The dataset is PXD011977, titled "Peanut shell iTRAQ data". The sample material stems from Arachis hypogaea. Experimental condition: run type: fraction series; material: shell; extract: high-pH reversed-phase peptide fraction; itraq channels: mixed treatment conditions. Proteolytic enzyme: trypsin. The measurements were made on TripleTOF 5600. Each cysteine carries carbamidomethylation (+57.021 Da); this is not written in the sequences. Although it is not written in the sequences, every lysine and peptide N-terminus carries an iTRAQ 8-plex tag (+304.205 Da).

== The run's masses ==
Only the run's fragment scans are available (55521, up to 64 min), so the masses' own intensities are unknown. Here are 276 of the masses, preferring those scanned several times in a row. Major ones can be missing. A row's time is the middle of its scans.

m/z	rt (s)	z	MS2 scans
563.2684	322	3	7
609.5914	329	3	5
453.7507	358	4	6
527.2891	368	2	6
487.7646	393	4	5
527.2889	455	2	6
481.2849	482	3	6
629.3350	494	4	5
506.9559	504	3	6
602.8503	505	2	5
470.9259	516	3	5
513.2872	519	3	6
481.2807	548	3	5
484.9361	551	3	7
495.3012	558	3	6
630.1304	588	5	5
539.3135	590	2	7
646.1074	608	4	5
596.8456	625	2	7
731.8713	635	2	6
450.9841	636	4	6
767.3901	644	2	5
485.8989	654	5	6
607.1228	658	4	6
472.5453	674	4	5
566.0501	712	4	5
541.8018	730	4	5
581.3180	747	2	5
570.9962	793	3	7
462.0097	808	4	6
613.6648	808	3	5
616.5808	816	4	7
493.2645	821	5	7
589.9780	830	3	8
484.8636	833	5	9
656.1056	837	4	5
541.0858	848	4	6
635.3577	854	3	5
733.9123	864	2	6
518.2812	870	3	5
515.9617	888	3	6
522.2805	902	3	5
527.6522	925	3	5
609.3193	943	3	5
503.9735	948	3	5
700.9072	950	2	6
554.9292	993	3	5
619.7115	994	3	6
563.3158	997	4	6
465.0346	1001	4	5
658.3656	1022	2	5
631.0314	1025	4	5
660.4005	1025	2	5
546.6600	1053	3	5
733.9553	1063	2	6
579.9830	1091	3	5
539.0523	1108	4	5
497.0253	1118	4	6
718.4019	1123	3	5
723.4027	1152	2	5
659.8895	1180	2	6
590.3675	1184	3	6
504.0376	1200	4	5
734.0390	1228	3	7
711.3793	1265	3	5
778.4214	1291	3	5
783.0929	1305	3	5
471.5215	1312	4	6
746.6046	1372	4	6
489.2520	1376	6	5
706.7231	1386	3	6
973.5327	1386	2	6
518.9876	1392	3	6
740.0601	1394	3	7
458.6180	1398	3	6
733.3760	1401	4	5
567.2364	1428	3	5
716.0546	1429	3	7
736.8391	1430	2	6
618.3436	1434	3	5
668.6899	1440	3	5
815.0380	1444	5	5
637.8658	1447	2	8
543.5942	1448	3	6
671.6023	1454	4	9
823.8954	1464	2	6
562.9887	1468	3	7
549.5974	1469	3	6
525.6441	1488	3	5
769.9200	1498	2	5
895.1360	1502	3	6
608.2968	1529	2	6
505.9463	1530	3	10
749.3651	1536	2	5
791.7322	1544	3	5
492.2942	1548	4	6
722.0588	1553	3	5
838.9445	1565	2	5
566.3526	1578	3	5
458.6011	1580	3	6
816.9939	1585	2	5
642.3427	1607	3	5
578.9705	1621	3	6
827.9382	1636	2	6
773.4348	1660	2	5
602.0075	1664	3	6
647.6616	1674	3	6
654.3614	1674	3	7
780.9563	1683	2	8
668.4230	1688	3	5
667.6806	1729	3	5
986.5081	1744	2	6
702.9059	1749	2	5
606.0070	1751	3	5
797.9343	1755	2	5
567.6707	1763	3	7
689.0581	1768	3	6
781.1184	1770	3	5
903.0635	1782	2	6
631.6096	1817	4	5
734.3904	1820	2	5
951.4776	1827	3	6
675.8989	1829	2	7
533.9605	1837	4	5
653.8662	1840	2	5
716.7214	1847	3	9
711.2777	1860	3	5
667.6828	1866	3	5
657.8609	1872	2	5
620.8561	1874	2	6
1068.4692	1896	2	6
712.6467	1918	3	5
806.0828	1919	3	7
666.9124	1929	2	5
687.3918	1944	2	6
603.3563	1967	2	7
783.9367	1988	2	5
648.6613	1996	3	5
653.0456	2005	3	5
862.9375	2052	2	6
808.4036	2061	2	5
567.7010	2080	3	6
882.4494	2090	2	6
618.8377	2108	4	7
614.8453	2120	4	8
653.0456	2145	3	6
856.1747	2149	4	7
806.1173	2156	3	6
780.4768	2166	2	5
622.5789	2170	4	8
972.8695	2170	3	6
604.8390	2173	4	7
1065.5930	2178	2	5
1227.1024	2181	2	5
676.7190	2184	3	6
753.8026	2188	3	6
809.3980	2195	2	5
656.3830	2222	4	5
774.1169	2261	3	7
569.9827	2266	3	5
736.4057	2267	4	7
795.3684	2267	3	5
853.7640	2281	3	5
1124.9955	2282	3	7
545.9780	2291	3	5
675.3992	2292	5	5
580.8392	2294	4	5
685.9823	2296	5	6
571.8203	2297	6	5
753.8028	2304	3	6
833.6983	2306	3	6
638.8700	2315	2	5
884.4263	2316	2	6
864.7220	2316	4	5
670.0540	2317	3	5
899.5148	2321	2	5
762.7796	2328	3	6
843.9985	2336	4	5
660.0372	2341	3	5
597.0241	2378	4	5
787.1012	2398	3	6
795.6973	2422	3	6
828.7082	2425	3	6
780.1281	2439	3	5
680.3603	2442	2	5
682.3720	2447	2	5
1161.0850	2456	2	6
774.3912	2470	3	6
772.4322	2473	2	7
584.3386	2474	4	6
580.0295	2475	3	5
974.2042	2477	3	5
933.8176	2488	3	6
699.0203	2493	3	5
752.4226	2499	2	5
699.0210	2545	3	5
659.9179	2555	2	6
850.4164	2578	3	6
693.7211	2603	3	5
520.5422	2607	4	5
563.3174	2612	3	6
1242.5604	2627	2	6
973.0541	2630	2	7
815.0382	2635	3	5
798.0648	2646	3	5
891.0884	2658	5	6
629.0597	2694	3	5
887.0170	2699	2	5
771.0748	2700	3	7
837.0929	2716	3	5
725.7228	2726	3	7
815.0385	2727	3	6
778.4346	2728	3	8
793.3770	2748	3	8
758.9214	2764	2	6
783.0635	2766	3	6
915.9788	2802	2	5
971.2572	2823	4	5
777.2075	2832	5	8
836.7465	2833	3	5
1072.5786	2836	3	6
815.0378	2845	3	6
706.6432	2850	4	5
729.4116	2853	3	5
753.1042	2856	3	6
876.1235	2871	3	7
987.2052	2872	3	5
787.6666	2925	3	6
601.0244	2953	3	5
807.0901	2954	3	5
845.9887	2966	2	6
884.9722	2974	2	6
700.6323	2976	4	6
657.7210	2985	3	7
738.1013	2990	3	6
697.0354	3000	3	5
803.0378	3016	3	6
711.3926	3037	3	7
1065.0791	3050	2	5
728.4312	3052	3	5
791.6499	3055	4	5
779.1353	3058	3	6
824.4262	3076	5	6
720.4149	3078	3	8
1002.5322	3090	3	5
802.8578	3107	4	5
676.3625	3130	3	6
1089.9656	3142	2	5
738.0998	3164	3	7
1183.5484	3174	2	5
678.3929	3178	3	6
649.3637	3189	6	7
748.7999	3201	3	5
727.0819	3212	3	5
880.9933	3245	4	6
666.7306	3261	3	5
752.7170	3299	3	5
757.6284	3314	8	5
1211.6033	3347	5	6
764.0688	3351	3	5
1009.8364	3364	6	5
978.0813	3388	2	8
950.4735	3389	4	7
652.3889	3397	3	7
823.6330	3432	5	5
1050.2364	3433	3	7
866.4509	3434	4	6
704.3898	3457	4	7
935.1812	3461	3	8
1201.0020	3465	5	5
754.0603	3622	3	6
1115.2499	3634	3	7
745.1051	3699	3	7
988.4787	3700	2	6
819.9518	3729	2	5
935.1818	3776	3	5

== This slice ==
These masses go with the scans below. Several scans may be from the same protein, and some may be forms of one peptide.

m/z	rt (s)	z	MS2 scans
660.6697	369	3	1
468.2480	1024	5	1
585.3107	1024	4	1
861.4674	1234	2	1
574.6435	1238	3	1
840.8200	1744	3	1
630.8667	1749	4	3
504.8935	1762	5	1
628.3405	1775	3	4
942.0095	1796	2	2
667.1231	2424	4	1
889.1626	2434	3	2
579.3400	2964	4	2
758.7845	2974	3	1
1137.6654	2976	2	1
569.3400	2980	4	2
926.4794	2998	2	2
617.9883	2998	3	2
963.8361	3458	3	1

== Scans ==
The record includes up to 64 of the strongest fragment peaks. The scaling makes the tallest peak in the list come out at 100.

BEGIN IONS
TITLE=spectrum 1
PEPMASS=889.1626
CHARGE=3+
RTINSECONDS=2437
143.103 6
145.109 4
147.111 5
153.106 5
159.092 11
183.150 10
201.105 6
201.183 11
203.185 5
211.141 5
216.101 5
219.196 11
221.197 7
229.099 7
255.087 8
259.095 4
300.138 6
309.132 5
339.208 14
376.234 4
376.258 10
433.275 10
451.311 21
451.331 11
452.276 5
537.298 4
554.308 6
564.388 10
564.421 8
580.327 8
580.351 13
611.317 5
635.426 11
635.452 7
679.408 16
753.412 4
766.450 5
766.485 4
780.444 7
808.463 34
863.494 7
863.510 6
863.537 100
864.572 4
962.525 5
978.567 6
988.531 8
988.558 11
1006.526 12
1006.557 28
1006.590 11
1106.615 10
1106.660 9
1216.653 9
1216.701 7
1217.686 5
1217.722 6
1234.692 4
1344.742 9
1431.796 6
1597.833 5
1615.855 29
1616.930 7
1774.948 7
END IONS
Labelled peaks: 451.311 [y1 +K], 635.452 [y3 +AL], 766.485 [y4 +M], 863.537 [y5 +P], 1106.615 [y7 +GW], 1234.692 [y8 +Q], 376.258 [b1 +A], 433.275 [b2 +G], 580.351 [b3 +F], 679.408 [b4 +V], 808.463 [b5 +E], 1006.557 [b7 +PT], 1216.701 [b9 +PI], 1344.742 [b10 +Q], 1431.796 [b11 +S], 1217.686 [y8-NH3], 988.531 [b7-H2O], 978.567 [a7], 216.101 [QS internal], 300.138 [PMA internal], 339.208 [PIQ internal], 611.317 [PIQSQG internal], 159.092 [imm W]
Best candidate: AGFVEPTPIQSQGWPMALK
Chance of being right: 99%
Other contenders: none
Source protein: RNA helicase (Ahy_A08g038947, A0A445BUS5)

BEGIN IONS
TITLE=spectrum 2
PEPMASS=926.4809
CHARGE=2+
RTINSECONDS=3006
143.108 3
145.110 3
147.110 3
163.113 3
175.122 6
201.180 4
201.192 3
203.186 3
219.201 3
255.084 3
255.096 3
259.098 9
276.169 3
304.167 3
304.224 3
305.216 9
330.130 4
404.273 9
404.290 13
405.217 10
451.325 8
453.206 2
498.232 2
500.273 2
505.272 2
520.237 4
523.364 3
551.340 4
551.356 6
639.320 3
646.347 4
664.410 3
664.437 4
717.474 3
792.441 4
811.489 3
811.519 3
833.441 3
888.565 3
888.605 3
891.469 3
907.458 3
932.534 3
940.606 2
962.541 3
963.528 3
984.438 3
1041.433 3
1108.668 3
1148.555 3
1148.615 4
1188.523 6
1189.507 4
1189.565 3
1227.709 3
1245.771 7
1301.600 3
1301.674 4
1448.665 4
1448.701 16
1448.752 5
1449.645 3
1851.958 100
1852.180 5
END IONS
Labelled peaks: 175.122 [y1 +R], 276.169 [y2 +T], 405.217 [y3 +E], 520.237 [y4 +D], 984.438 [y8], 1041.433 [y9 +G], 1188.523 [y10 +F], 1301.600 [y11 +L], 1448.665 [y12 +F], 404.273 [b1 +V], 551.356 [b2 +F], 664.437 [b3 +L], 811.489 [b4 +F], 523.364 [a2], 1851.958 [parent], 305.216 [tag ion]
Best candidate: VFLFGSFTEDETR
Chance of being right: 99%
Other contenders: none
Source protein: Ubiquitin carboxyl-terminal hydrolase (Ahy_A03g016051, A0A445E245)

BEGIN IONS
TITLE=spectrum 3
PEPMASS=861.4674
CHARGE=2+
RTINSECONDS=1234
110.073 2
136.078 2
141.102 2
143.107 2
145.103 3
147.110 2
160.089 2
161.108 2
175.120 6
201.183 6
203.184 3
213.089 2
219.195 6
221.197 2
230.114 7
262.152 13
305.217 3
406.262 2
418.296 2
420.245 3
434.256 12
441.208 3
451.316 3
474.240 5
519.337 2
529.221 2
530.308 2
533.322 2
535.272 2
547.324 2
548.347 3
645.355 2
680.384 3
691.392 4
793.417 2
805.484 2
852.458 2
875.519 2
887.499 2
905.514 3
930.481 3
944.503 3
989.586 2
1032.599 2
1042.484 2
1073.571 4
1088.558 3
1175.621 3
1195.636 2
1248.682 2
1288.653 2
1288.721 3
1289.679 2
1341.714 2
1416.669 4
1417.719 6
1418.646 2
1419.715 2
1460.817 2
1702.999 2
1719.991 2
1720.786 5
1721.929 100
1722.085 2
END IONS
Labelled peaks: 175.120 [y1 +R], 262.152 [y2 +S], 474.240 [y4 +PD], 930.481 [y8], 1088.558 [y10 +GT], 1288.653 [y12 +LS], 434.256 [b1 +E], 691.392 [b4 +LSG], 905.514 [b6 +TL], 1248.682 [b9 +LTE], 887.499 [b6-H2O], 406.262 [a1], 519.337 [a2], 852.458 [parent-H2O²⁺], 1721.929 [parent]
Best candidate: ELSGTLLTEPDSR
Chance of being right: 99%
Other contenders: none
Source protein: DUF4057 domain-containing protein (Ahy_B03g062253, A0A444ZTN0)

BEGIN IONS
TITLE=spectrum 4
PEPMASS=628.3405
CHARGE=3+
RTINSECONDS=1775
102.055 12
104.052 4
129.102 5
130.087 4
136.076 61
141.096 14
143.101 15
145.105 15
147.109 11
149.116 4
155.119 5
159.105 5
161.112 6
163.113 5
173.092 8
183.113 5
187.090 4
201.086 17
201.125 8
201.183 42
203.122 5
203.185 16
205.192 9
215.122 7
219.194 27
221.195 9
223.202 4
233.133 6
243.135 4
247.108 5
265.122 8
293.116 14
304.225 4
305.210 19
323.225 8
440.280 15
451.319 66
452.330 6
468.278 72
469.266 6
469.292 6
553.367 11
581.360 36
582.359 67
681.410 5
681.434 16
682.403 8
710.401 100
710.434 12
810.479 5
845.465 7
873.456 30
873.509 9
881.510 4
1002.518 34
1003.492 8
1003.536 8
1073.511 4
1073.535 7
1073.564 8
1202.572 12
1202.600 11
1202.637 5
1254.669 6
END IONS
Labelled peaks: 451.319 [y1 +K], 582.359 [y2 +M], 681.434 [y3 +V], 810.479 [y4 +E], 881.510 [y5 +A], 468.278 [b1 +Y], 581.360 [b2 +L], 710.401 [b3 +E], 873.456 [b4 +Y], 1002.518 [b5 +E], 1073.535 [b6 +A], 1202.600 [b7 +E], 440.280 [a1], 553.367 [a2], 682.403 [a3], 173.092 [EA-CO internal], 201.086 [EA internal], 243.135 [LE internal], 293.116 [EY internal], 102.055 [imm E], 104.052 [imm M], 136.076 [imm Y]
Best candidate: YLEYEAEVMK
Chance of being right: 99%
Other contenders: none
Source protein: NADH dehydrogenase [ubiquinone] 1 alpha subcomplex subunit 13 (Ahy_B03g062092, A0A444ZT40)

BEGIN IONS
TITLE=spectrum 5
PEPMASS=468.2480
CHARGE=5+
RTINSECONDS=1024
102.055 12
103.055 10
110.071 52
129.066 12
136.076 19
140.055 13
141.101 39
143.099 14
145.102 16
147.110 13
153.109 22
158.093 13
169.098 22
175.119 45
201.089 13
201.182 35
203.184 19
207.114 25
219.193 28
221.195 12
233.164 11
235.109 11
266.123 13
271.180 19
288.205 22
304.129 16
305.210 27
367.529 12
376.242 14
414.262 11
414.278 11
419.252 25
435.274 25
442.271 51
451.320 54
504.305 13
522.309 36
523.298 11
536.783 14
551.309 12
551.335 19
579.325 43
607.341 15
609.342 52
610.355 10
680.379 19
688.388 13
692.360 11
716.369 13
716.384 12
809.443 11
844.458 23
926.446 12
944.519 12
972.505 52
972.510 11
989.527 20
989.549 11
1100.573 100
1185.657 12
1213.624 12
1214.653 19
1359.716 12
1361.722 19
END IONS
Labelled peaks: 175.119 [y1 +R], 288.205 [y2 +L], 435.274 [y3 +F], 522.309 [y4 +S], 609.342 [y5 +S], 680.379 [y6 +A], 442.271 [b1 +H], 579.325 [b2 +H], 716.384 [b3 +H], 844.458 [b4 +Q], 972.505 [b5 +Q], 1100.573 [b6 +Q], 367.529 [b6³⁺], 607.341 [b7²⁺ +L], 158.093 [y1-NH3], 271.180 [y2-NH3], 504.305 [y4-H2O], 414.278 [a1], 551.335 [a2], 688.388 [a3], 944.519 [a5], 169.098 [PA internal], 201.089 [AE internal], 207.114 [SF-CO internal], 235.109 [SF internal], 102.055 [imm E], 110.071 [imm H]
Best candidate: HHHQQQLFPAEASSFLR
Chance of being right: 99%
Other contenders: none
Source protein: SHSP domain-containing protein (Ahy_B07g087831, A0A444YD32)

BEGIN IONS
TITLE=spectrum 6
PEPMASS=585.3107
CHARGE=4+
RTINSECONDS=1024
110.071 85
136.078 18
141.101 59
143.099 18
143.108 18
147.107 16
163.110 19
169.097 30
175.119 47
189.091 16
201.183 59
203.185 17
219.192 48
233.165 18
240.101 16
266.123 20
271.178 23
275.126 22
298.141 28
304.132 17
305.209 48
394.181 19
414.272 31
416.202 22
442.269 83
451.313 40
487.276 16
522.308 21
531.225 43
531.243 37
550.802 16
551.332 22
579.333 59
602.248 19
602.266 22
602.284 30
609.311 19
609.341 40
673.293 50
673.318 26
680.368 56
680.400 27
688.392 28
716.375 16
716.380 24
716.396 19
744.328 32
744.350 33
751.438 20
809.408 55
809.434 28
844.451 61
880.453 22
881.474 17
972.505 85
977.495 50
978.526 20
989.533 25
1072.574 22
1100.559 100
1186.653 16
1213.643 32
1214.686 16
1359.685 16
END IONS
Labelled peaks: 175.119 [y1 +R], 522.308 [y4 +SFL], 609.341 [y5 +S], 680.368 [y6 +A], 809.408 [y7 +E], 880.453 [y8 +A], 977.495 [y9 +P], 442.269 [b1 +H], 579.333 [b2 +H], 716.396 [b3 +H], 844.451 [b4 +Q], 972.505 [b5 +Q], 1100.559 [b6 +Q], 1213.643 [b7 +L], 271.178 [y2-NH3], 414.272 [a1], 551.332 [a2], 688.392 [a3], 1072.574 [a6], 141.101 [PA-CO internal], 169.097 [PA internal], 266.123 [HQ internal], 275.126 [HH internal], 298.141 [PAE internal], 394.181 [HQQ internal], 531.243 [HHQQ internal], 110.071 [imm H]
Best candidate: HHHQQQLFPAEASSFLR picked at isotope +1
Chance of being right: 98%
Other contenders: none
Source protein: SHSP domain-containing protein (Ahy_B07g087831, A0A444YD32)

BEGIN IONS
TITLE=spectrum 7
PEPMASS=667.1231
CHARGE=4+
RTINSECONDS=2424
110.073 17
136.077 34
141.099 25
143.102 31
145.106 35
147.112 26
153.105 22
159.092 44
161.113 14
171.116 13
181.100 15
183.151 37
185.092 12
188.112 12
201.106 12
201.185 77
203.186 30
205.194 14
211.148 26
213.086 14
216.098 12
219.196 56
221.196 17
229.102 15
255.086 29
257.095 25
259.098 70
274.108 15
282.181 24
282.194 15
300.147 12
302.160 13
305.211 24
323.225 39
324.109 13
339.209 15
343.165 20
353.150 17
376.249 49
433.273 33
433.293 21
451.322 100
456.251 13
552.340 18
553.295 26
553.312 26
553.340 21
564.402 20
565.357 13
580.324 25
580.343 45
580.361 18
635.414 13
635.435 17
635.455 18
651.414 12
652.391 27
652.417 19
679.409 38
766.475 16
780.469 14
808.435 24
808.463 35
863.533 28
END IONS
The same neutral mass as scan 1, in a different charge state and at about the same time. The peaks in common include that scan's b1, b2, b3, b4, b5, y1, y4 and y5.
Labelled peaks: 451.322 [y1 +K], 564.402 [y2 +L], 635.435 [y3 +A], 766.475 [y4 +M], 863.533 [y5 +P], 376.249 [b1 +A], 433.273 [b2 +G], 580.343 [b3 +F], 679.409 [b4 +V], 808.463 [b5 +E], 552.340 [a3], 651.414 [a4], 159.092 [imm W], 305.211 [tag ion]
Best candidate: AGFVEPTPIQSQGWPMALK
Chance of being right: 99%
Other contenders: none
Source protein: RNA helicase (Ahy_A08g038947, A0A445BUS5)

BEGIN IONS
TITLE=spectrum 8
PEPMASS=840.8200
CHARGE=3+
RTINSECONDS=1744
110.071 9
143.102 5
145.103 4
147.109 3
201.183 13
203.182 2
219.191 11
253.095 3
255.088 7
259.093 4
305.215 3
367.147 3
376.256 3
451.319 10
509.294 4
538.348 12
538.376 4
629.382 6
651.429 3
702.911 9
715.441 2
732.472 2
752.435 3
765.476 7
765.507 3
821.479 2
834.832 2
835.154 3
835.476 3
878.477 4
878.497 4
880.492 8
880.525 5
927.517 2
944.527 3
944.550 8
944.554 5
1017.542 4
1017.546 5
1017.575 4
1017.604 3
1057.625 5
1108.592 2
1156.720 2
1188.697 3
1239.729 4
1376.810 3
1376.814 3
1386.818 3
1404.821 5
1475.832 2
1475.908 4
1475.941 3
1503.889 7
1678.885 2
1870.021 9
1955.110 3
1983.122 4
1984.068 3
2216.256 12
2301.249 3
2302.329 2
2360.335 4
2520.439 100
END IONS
Labelled peaks: 451.319 [y1 +K], 538.348 [y2 +S], 651.429 [y3 +I], 765.476 [y4 +N], 880.492 [y5 +D], 1017.575 [y6 +H], 509.294 [y6²⁺], 376.256 [b1 +A], 732.472 [b4 +SIR], 944.550 [b6 +PD], 1057.625 [b7 +I], 1156.720 [b8 +V], 629.382 [b9²⁺ +T], 1404.821 [b10 +F], 702.911 [b10²⁺], 1503.889 [b11 +V], 752.435 [b11²⁺], 878.497 [b13²⁺ +HD], 1870.021 [b14 +N], 1983.122 [b15 +I], 715.441 [b4-NH3], 927.517 [b6-NH3], 1239.729 [b9-H2O], 1386.818 [b10-H2O], 1955.110 [a15], 835.154 [parent-NH3³⁺], 2520.439 [parent], 110.071 [imm H], 305.215 [tag ion]
Best candidate: ASIRPDIVTFVHDNISK
Chance of being right: 99%
Other contenders: none
Source protein: 60S ribosomal protein L4/L1 (A0A075BIU4)

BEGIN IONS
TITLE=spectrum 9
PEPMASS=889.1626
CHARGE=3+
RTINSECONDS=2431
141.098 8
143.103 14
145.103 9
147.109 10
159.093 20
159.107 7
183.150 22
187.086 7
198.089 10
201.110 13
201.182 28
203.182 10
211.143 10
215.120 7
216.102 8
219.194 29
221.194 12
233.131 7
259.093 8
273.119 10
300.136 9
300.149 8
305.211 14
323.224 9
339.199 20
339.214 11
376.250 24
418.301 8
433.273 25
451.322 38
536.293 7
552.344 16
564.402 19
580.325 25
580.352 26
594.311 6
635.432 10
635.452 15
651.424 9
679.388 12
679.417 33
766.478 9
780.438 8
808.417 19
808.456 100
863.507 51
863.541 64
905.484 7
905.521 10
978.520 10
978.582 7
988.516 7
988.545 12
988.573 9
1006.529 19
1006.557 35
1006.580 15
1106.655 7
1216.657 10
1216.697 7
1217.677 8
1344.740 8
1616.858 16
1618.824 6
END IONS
The same precursor as scan 1 and at about the same time. Recurring here: scan 1's b4, b5, b7, b9, b10, y1, y4 and y5.
Labelled peaks: 451.322 [y1 +K], 564.402 [y2 +L], 635.432 [y3 +A], 766.478 [y4 +M], 863.541 [y5 +P], 1106.655 [y7 +GW], 376.250 [b1 +A], 433.273 [b2 +G], 580.352 [b3 +F], 679.417 [b4 +V], 808.456 [b5 +E], 905.521 [b6 +P], 1006.557 [b7 +T], 1216.697 [b9 +PI], 1344.740 [b10 +Q], 1616.858 [b13 +SQG], 1217.677 [y8-NH3], 988.545 [b7-H2O], 552.344 [a3], 273.119 [SQG internal], 159.093 [imm W]
Best candidate: AGFVEPTPIQSQGWPMALK
Chance of being right: 99%
Other contenders: none
Source protein: RNA helicase (Ahy_A08g038947, A0A445BUS5)

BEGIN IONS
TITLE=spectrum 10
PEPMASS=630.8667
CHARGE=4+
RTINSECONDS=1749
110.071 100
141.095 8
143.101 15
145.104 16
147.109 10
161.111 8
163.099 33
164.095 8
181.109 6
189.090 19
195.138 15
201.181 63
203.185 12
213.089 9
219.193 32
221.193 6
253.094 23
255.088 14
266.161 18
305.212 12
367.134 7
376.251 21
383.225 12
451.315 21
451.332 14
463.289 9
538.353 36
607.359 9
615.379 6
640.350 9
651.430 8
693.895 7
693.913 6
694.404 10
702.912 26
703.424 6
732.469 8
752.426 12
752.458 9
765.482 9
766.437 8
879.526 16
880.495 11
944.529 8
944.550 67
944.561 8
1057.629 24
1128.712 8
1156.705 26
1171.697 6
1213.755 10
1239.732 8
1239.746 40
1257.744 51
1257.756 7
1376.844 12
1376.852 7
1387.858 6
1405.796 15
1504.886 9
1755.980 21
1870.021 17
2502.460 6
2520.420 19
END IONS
Same neutral mass as scan 8, in a different charge state and at about the same time. The peaks in common include scan 8's b8, b10²⁺, b14, y1, y2, y3, y4 and y5.
Labelled peaks: 451.315 [y1 +K], 538.353 [y2 +S], 651.430 [y3 +I], 765.482 [y4 +N], 880.495 [y5 +D], 376.251 [b1 +A], 463.289 [b2 +S], 732.469 [b4 +IR], 944.550 [b6 +PD], 1057.629 [b7 +I], 1156.705 [b8 +V], 1257.744 [b9 +T], 702.912 [b10²⁺ +F], 752.458 [b11²⁺ +V], 1755.980 [b13 +HD], 1870.021 [b14 +N], 1239.732 [b9-H2O], 693.913 [b10-H2O²⁺], 694.404 [b10-NH3²⁺], 1128.712 [a8], 213.089 [PD internal], 253.094 [HD internal], 110.071 [imm H], 305.212 [tag ion]
Best candidate: ASIRPDIVTFVHDNISK
Chance of being right: 99%
Other contenders: none
Source protein: 60S ribosomal protein L4/L1 (A0A075BIU4)

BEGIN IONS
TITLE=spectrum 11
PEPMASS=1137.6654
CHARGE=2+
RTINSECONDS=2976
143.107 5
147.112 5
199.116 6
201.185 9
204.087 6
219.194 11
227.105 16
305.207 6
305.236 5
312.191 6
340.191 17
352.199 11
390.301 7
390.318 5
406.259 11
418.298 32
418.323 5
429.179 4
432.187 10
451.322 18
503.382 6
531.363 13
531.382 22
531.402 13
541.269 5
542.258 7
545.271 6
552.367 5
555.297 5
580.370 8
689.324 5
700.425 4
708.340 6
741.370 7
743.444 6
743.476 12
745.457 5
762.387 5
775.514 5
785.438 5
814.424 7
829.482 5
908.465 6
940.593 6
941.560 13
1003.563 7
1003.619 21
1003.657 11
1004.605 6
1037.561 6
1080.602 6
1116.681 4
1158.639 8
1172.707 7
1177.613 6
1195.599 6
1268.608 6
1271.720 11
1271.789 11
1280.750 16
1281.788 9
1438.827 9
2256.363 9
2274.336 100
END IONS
Labelled peaks: 451.322 [y1 +K], 580.370 [y2 +E], 1003.619 [y6], 1116.681 [y7 +I], 418.298 [b1 +I], 531.382 [b2 +L], 1158.639 [b8], 1271.720 [b9 +I], 390.301 [a1], 503.382 [a2], 2274.336 [parent]
Best candidate: ILPN(deam)GTAWIPNLVEK
Chance of being right: 70%
Other contenders: anything else, probability 30%
Source protein: Translocase of chloroplast (Ahy_B06g084847, A0A444YSW5), if the peptide is right

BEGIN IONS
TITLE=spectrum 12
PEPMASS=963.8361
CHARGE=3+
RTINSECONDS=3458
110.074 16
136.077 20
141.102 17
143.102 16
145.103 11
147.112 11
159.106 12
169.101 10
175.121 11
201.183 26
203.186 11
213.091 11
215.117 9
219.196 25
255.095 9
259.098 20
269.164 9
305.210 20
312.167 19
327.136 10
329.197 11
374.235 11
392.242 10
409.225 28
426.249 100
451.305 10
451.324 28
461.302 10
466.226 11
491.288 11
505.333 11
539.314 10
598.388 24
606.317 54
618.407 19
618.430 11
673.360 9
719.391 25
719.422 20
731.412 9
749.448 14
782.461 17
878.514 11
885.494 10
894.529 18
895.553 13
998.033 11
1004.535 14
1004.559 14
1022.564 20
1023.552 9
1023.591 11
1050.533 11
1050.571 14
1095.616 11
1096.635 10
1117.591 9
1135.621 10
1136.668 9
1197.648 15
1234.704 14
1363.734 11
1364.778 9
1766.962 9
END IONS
Labelled peaks: 451.324 [y1 +K], 598.388 [y2 +F], 894.529 [y5 +PAQ], 1023.591 [y6 +E], 491.288 [b1 +W], 606.317 [b2 +D], 719.391 [b3 +L], 1050.571 [b6 +PSF], 1197.648 [b7 +F], 885.494 [b5-H2O], 1022.564 [a6], 136.077 [imm Y]
Best candidate: WDLPSFFFTYEEEPAQFK
Chance of being right: 90%
Other contenders: none
Source protein: Glycosyltransferase (Ahy_B04g073560, A0A444ZQR5)

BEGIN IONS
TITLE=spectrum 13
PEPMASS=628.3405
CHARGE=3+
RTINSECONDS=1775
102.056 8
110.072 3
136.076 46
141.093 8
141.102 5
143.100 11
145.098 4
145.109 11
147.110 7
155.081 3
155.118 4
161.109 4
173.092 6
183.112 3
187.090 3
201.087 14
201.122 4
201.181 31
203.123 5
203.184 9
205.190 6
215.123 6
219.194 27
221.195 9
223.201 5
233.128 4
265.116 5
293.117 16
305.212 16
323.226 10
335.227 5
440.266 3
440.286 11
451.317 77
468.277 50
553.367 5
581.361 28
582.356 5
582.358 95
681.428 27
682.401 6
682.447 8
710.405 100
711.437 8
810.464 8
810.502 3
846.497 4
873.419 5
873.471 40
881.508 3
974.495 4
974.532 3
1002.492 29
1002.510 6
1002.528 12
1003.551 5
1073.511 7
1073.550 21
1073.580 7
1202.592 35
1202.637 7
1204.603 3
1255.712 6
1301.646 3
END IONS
The same precursor as scan 4 and at about the same time. Recurring here: scan 4's b5, b6, b7, y1, y2, y3, y4 and y5.
Labelled peaks: 451.317 [y1 +K], 582.358 [y2 +M], 681.428 [y3 +V], 810.464 [y4 +E], 881.508 [y5 +A], 468.277 [b1 +Y], 581.361 [b2 +L], 710.405 [b3 +E], 873.471 [b4 +Y], 1002.510 [b5 +E], 1073.550 [b6 +A], 1202.592 [b7 +E], 1301.646 [b8 +V], 440.286 [a1], 553.367 [a2], 682.401 [a3], 173.092 [EA-CO internal], 201.087 [EA internal], 102.056 [imm E], 136.076 [imm Y], 305.212 [tag ion]
Best candidate: YLEYEAEVMK
Chance of being right: 99%
Other contenders: none
Source protein: NADH dehydrogenase [ubiquinone] 1 alpha subcomplex subunit 13 (Ahy_B03g062092, A0A444ZT40)

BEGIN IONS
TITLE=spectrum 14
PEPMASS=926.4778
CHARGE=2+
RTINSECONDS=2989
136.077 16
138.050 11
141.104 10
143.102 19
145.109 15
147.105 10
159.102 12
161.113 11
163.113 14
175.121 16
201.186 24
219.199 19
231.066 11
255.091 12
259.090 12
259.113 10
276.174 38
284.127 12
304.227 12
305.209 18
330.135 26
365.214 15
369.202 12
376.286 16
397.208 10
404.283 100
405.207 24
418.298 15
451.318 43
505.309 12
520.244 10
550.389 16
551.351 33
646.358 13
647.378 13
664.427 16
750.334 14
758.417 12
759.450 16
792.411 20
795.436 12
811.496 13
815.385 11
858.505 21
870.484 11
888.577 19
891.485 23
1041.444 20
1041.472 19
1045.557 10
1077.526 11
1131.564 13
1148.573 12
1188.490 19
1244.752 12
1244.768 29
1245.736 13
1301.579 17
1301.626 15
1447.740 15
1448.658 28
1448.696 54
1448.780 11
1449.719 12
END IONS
Same precursor as scan 2 and at about the same time. Shared peaks include that scan's b3, b4, y1, y3, y4, y9, y11 and y12.
Labelled peaks: 175.121 [y1 +R], 405.207 [y3 +ET], 520.244 [y4 +D], 750.334 [y6 +TE], 1041.444 [y9 +GSF], 1301.579 [y11 +LF], 1448.658 [y12 +F], 404.283 [b1 +V], 551.351 [b2 +F], 664.427 [b3 +L], 811.496 [b4 +F], 1447.740 [b10], 376.286 [a1]
Best candidate: VFLFGSFTEDETR
Chance of being right: 99%
Other contenders: none
Source protein: Ubiquitin carboxyl-terminal hydrolase (Ahy_A03g016051, A0A445E245)

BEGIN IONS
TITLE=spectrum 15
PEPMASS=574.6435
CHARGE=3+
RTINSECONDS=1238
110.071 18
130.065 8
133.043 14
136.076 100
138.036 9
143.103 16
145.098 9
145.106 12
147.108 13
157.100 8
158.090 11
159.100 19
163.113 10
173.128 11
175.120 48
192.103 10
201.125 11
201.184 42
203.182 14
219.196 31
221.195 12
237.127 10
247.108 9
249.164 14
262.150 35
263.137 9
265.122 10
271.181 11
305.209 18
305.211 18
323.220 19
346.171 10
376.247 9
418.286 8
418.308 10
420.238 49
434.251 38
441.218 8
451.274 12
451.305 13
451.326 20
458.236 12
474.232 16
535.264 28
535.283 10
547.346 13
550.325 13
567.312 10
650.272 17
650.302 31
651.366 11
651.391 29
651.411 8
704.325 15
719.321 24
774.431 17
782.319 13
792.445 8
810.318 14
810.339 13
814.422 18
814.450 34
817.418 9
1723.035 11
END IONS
The same neutral mass as scan 3, at another charge and at about the same time. Recurring here: scan 3's b1, y1, y2 and y4.
Labelled peaks: 175.120 [y1 +R], 262.150 [y2 +S], 474.232 [y4 +PD], 704.325 [y6 +TE], 817.418 [y7 +L], 434.251 [b1 +E], 547.346 [b2 +L], 792.445 [b5 +SGT], 158.090 [y1-NH3], 774.431 [b5-H2O]
Best candidate: ELSGTLLTEPDSR
Chance of being right: 99%
Other contenders: none
Source protein: DUF4057 domain-containing protein (Ahy_B03g062253, A0A444ZTN0)

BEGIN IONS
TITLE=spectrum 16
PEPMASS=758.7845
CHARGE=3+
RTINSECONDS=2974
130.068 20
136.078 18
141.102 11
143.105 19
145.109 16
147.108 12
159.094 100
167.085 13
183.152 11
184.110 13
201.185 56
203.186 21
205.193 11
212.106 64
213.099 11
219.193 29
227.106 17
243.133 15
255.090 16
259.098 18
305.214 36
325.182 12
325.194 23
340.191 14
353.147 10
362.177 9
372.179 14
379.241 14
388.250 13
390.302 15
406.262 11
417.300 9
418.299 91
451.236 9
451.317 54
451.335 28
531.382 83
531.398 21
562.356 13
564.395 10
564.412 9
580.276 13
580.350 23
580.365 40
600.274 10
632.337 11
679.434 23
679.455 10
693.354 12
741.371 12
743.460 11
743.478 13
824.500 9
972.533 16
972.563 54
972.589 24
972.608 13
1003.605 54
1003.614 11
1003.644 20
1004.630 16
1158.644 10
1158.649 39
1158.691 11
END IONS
Labelled peaks: 451.317 [y1 +K], 580.365 [y2 +E], 679.434 [y3 +V], 1003.605 [y6 +PNL], 418.299 [b1 +I], 531.382 [b2 +L], 743.460 [b4 +PN(deam)], 972.563 [b7 +GTA], 1158.644 [b8 +W], 562.356 [y2-H2O], 388.250 [y4-NH3²⁺], 390.302 [a1], 159.094 [imm W], 305.214 [tag ion]
Best candidate: ILPN(deam)GTAWIPNLVEK
Chance of being right: 98%
Other contenders: none
Source protein: Translocase of chloroplast (Ahy_B06g084847, A0A444YSW5)

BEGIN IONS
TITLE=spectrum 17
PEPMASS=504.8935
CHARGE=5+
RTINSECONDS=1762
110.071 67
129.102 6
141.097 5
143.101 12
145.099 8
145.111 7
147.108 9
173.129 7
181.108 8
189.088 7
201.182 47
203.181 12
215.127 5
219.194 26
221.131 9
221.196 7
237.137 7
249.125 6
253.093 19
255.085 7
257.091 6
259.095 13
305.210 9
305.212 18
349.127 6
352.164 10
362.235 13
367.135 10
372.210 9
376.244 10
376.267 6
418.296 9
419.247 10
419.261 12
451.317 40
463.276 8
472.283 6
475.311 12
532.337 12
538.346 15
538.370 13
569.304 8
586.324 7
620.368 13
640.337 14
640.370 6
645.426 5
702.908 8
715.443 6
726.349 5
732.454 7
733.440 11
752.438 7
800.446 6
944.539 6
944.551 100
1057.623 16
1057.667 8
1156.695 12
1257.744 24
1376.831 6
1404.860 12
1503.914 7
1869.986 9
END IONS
Same neutral mass as scan 10, in a different charge state and at about the same time. Recurring here: that scan's b6, b7, b8, b9, b10²⁺, b14, y1 and y2.
Labelled peaks: 451.317 [y1 +K], 538.346 [y2 +S], 376.244 [b1 +A], 463.276 [b2 +S], 732.454 [b4 +IR], 944.551 [b6 +PD], 1057.623 [b7 +I], 1156.695 [b8 +V], 1257.744 [b9 +T], 702.908 [b10²⁺ +F], 752.438 [b11²⁺ +V], 1869.986 [b14 +HDN], 715.443 [b4-NH3], 620.368 [b9-H2O²⁺], 253.093 [HD internal], 367.135 [HDN internal], 110.071 [imm H], 305.210 [tag ion]
Best candidate: ASIRPDIVTFVHDNISK
Chance of being right: 99%
Other contenders: none
Source protein: 60S ribosomal protein L4/L1 (A0A075BIU4)

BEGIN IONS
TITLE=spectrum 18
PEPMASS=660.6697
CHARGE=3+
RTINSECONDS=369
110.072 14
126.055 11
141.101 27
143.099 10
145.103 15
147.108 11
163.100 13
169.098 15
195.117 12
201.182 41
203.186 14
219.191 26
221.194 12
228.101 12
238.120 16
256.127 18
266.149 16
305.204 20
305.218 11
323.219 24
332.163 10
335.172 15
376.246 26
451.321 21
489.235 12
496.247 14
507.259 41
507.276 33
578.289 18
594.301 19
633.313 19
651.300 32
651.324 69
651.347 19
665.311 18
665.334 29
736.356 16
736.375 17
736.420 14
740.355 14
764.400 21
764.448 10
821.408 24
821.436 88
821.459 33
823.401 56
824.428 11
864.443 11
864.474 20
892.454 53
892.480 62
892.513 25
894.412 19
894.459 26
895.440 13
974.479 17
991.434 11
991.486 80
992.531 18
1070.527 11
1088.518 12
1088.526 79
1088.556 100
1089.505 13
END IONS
Labelled peaks: 507.259 [y5], 578.289 [y6 +A], 665.311 [y7 +S], 736.356 [y8 +A], 823.401 [y9 +S], 894.412 [y10 +A], 991.486 [y11 +P], 496.247 [y11²⁺], 1088.526 [y12 +P], 665.334 [y15²⁺ +LGA], 507.276 [b2 +SD], 594.301 [b3 +S], 651.324 [b4 +G], 764.400 [b5 +L], 821.436 [b6 +G], 892.480 [b7 +A], 332.163 [y3-NH3], 489.235 [y5-H2O], 1070.527 [y12-H2O], 633.313 [b4-H2O], 864.474 [a7], 141.101 [AP-CO internal], 169.098 [AP internal], 238.120 [PAS-H2O internal], 256.127 [PAS internal], 266.149 [APP internal]
Best candidate: SDSGLGAPPASASASASSR
Chance of being right: 99%
Other contenders: none
Source protein: RNA helicase (Ahy_A08g038947, A0A445BUS5)

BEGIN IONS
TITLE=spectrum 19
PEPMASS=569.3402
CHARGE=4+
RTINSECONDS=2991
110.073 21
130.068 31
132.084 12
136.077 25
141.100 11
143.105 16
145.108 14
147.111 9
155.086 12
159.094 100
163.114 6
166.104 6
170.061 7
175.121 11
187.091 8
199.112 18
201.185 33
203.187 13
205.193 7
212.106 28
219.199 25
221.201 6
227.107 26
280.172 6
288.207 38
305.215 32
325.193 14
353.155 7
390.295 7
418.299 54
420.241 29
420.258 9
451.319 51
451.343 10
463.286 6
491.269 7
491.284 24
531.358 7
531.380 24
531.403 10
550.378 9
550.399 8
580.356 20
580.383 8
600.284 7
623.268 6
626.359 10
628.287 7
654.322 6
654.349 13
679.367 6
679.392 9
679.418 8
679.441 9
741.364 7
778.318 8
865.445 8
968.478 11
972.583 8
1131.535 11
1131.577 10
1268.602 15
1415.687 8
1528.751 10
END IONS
Same neutral mass as scan 16, at another charge and at about the same time. Recurring here: that scan's b1, b2, b7, y1, y2 and y3.
Labelled peaks: 451.319 [y1 +K], 580.356 [y2 +E], 679.418 [y3 +V], 418.299 [b1 +I], 531.380 [b2 +L], 972.583 [b7], 390.295 [a1], 159.094 [imm W], 305.215 [tag ion]
Best candidate: ILPN(deam)GTAWIPNLVEK
Chance of being right: 60%
Other contenders: LLVFQDYIRELEK, probability 5%; anything else, probability 35%
The evidence is split between these peptides.
Source protein: Translocase of chloroplast (Ahy_B06g084847, A0A444YSW5), if the peptide is right

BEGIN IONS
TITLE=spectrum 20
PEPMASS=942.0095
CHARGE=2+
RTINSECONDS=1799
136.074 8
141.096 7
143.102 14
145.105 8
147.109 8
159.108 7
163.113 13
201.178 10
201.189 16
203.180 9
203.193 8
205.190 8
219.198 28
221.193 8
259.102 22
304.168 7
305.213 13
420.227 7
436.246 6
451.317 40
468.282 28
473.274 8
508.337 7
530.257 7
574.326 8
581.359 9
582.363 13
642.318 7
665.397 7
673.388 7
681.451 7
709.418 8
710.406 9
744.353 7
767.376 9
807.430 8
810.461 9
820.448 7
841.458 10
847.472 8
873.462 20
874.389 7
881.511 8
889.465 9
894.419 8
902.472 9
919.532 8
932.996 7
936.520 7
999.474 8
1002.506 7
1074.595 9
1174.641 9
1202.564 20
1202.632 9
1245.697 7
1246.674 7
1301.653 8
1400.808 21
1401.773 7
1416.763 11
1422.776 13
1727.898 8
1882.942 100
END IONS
The same neutral mass as scan 4, in a different charge state and at about the same time. Shared peaks include that scan's b2, b3, b4, b5, y1, y2, y4 and y5.
Labelled peaks: 451.317 [y1 +K], 582.363 [y2 +M], 810.461 [y4 +EV], 881.511 [y5 +A], 468.282 [b1 +Y], 581.359 [b2 +L], 710.406 [b3 +E], 873.462 [b4 +Y], 1002.506 [b5 +E], 1301.653 [b8 +AEV], 932.996 [parent-H2O²⁺], 136.074 [imm Y], 305.213 [tag ion]
Best candidate: YLEYEAEVMK
Chance of being right: 99%
Other contenders: none
Source protein: NADH dehydrogenase [ubiquinone] 1 alpha subcomplex subunit 13 (Ahy_B03g062092, A0A444ZT40)

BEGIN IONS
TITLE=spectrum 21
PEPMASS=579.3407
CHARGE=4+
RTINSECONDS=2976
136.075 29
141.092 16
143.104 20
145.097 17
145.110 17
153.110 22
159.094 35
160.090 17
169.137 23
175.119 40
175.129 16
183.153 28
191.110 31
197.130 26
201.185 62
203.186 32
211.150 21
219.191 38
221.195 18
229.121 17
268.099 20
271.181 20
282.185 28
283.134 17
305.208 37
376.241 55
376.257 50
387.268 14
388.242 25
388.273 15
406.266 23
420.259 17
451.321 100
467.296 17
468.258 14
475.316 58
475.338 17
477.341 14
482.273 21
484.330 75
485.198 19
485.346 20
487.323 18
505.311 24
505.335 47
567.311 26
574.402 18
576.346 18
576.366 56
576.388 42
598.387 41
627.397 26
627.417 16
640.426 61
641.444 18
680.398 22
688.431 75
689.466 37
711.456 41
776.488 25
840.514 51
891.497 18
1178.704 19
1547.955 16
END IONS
Labelled peaks: none
Best candidate: none found

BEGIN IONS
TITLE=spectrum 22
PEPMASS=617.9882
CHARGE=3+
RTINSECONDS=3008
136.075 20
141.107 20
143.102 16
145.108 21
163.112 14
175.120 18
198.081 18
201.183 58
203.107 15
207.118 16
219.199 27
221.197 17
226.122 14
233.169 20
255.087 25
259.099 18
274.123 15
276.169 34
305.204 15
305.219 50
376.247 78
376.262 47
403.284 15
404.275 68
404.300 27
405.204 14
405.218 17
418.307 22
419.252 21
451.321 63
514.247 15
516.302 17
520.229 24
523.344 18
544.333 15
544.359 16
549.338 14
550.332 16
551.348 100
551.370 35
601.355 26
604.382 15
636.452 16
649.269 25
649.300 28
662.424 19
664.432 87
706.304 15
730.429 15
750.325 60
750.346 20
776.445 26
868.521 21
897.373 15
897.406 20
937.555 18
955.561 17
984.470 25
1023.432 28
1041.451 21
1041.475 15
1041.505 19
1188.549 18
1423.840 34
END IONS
Same neutral mass as scan 14, at another charge and at about the same time. Recurring here: scan 14's b1, b2, b3, y1, y3, y6 and y9.
Labelled peaks: 175.120 [y1 +R], 276.169 [y2 +T], 405.204 [y3 +E], 203.107 [y3²⁺], 520.229 [y4 +D], 649.269 [y5 +E], 750.325 [y6 +T], 897.406 [y7 +F], 1041.451 [y9 +GS], 404.275 [b1 +V], 551.348 [b2 +F], 664.432 [b3 +L], 868.521 [b5 +FG], 955.561 [b6 +S], 1023.432 [y9-H2O], 937.555 [b6-H2O], 523.344 [a2]
Best candidate: VFLFGSFTEDETR
Chance of being right: 99%
Other contenders: none
Source protein: Ubiquitin carboxyl-terminal hydrolase (Ahy_A03g016051, A0A445E245)

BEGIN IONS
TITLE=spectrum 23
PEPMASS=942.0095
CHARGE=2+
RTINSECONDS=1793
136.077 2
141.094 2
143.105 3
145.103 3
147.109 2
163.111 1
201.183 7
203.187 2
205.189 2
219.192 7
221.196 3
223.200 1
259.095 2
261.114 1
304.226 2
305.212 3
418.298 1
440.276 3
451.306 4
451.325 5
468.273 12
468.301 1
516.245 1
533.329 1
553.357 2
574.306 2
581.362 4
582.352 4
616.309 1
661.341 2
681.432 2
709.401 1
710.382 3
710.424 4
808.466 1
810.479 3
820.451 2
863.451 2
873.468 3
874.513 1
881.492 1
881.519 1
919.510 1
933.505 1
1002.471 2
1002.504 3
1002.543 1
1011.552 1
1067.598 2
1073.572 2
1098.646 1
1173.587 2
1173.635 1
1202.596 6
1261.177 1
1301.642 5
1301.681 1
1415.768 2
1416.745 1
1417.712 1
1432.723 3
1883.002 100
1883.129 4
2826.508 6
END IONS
The same precursor as scan 20 and at about the same time. The peaks in common include scan 20's b2, b4, b5, b8, y1, y2, y4 and y5.
Labelled peaks: 451.325 [y1 +K], 582.352 [y2 +M], 681.432 [y3 +V], 810.479 [y4 +E], 881.519 [y5 +A], 1173.635 [y7 +YE], 1415.768 [y9 +LE], 468.273 [b1 +Y], 581.362 [b2 +L], 873.468 [b4 +EY], 1002.504 [b5 +E], 1073.572 [b6 +A], 1202.596 [b7 +E], 1301.642 [b8 +V], 1432.723 [b9 +M], 440.276 [a1], 553.357 [a2], 933.505 [parent-NH3²⁺], 136.077 [imm Y], 305.212 [tag ion]
Best candidate: YLEYEAEVMK
Chance of being right: 99%
Other contenders: none
Source protein: NADH dehydrogenase [ubiquinone] 1 alpha subcomplex subunit 13 (Ahy_B03g062092, A0A444ZT40)

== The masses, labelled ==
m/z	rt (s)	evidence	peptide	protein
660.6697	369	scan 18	SDSGLGAPPASASASASSR	RNA helicase (A0A445BUS5)
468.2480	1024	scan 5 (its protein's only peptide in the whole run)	HHHQQQLFPAEASSFLR	SHSP domain-containing protein (A0A444YD32) (rests on one peptide)
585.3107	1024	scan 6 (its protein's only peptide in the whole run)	HHHQQQLFPAEASSFLR picked at isotope +1	SHSP domain-containing protein (A0A444YD32) (rests on one peptide)
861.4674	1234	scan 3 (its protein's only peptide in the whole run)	ELSGTLLTEPDSR	DUF4057 domain-containing protein (A0A444ZTN0) (rests on one peptide)
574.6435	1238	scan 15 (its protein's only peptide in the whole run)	ELSGTLLTEPDSR	DUF4057 domain-containing protein (A0A444ZTN0) (rests on one peptide)
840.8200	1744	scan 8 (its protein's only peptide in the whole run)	ASIRPDIVTFVHDNISK	60S ribosomal protein L4/L1 (A0A075BIU4) (rests on one peptide)
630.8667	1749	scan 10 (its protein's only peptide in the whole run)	ASIRPDIVTFVHDNISK	60S ribosomal protein L4/L1 (A0A075BIU4) (rests on one peptide)
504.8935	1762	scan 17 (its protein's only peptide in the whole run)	ASIRPDIVTFVHDNISK	60S ribosomal protein L4/L1 (A0A075BIU4) (rests on one peptide)
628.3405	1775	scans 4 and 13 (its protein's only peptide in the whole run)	YLEYEAEVMK	NADH dehydrogenase [ubiquinone] 1 alpha subcomplex subunit 13 (A0A444ZT40) (rests on one peptide)
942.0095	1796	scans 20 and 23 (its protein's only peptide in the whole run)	YLEYEAEVMK	NADH dehydrogenase [ubiquinone] 1 alpha subcomplex subunit 13 (A0A444ZT40) (rests on one peptide)
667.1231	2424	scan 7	AGFVEPTPIQSQGWPMALK	RNA helicase (A0A445BUS5)
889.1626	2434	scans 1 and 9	AGFVEPTPIQSQGWPMALK	RNA helicase (A0A445BUS5)
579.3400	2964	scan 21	unknown	-
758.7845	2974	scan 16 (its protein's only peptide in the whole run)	ILPN(deam)GTAWIPNLVEK	Translocase of chloroplast (A0A444YSW5) (rests on one peptide)
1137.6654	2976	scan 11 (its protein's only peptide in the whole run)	ILPN(deam)GTAWIPNLVEK (uncertain)	Translocase of chloroplast (A0A444YSW5), if the peptide is right (rests on one peptide)
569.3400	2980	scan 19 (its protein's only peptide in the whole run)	ILPN(deam)GTAWIPNLVEK (uncertain)	Translocase of chloroplast (A0A444YSW5), if the peptide is right (rests on one peptide)
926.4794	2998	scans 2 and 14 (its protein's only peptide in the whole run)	VFLFGSFTEDETR	Ubiquitin carboxyl-terminal hydrolase (A0A445E245) (rests on one peptide)
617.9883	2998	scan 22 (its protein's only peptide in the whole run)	VFLFGSFTEDETR	Ubiquitin carboxyl-terminal hydrolase (A0A445E245) (rests on one peptide)
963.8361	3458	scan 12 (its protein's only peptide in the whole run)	WDLPSFFFTYEEEPAQFK	Glycosyltransferase (A0A444ZQR5) (rests on one peptide)

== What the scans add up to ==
- Scans 1, 7, 9 and 18: 2 peptides of RNA helicase (Ahy_A08g038947, A0A445BUS5). These scans cover residues 72-90 and 169-187 of its 554 residues.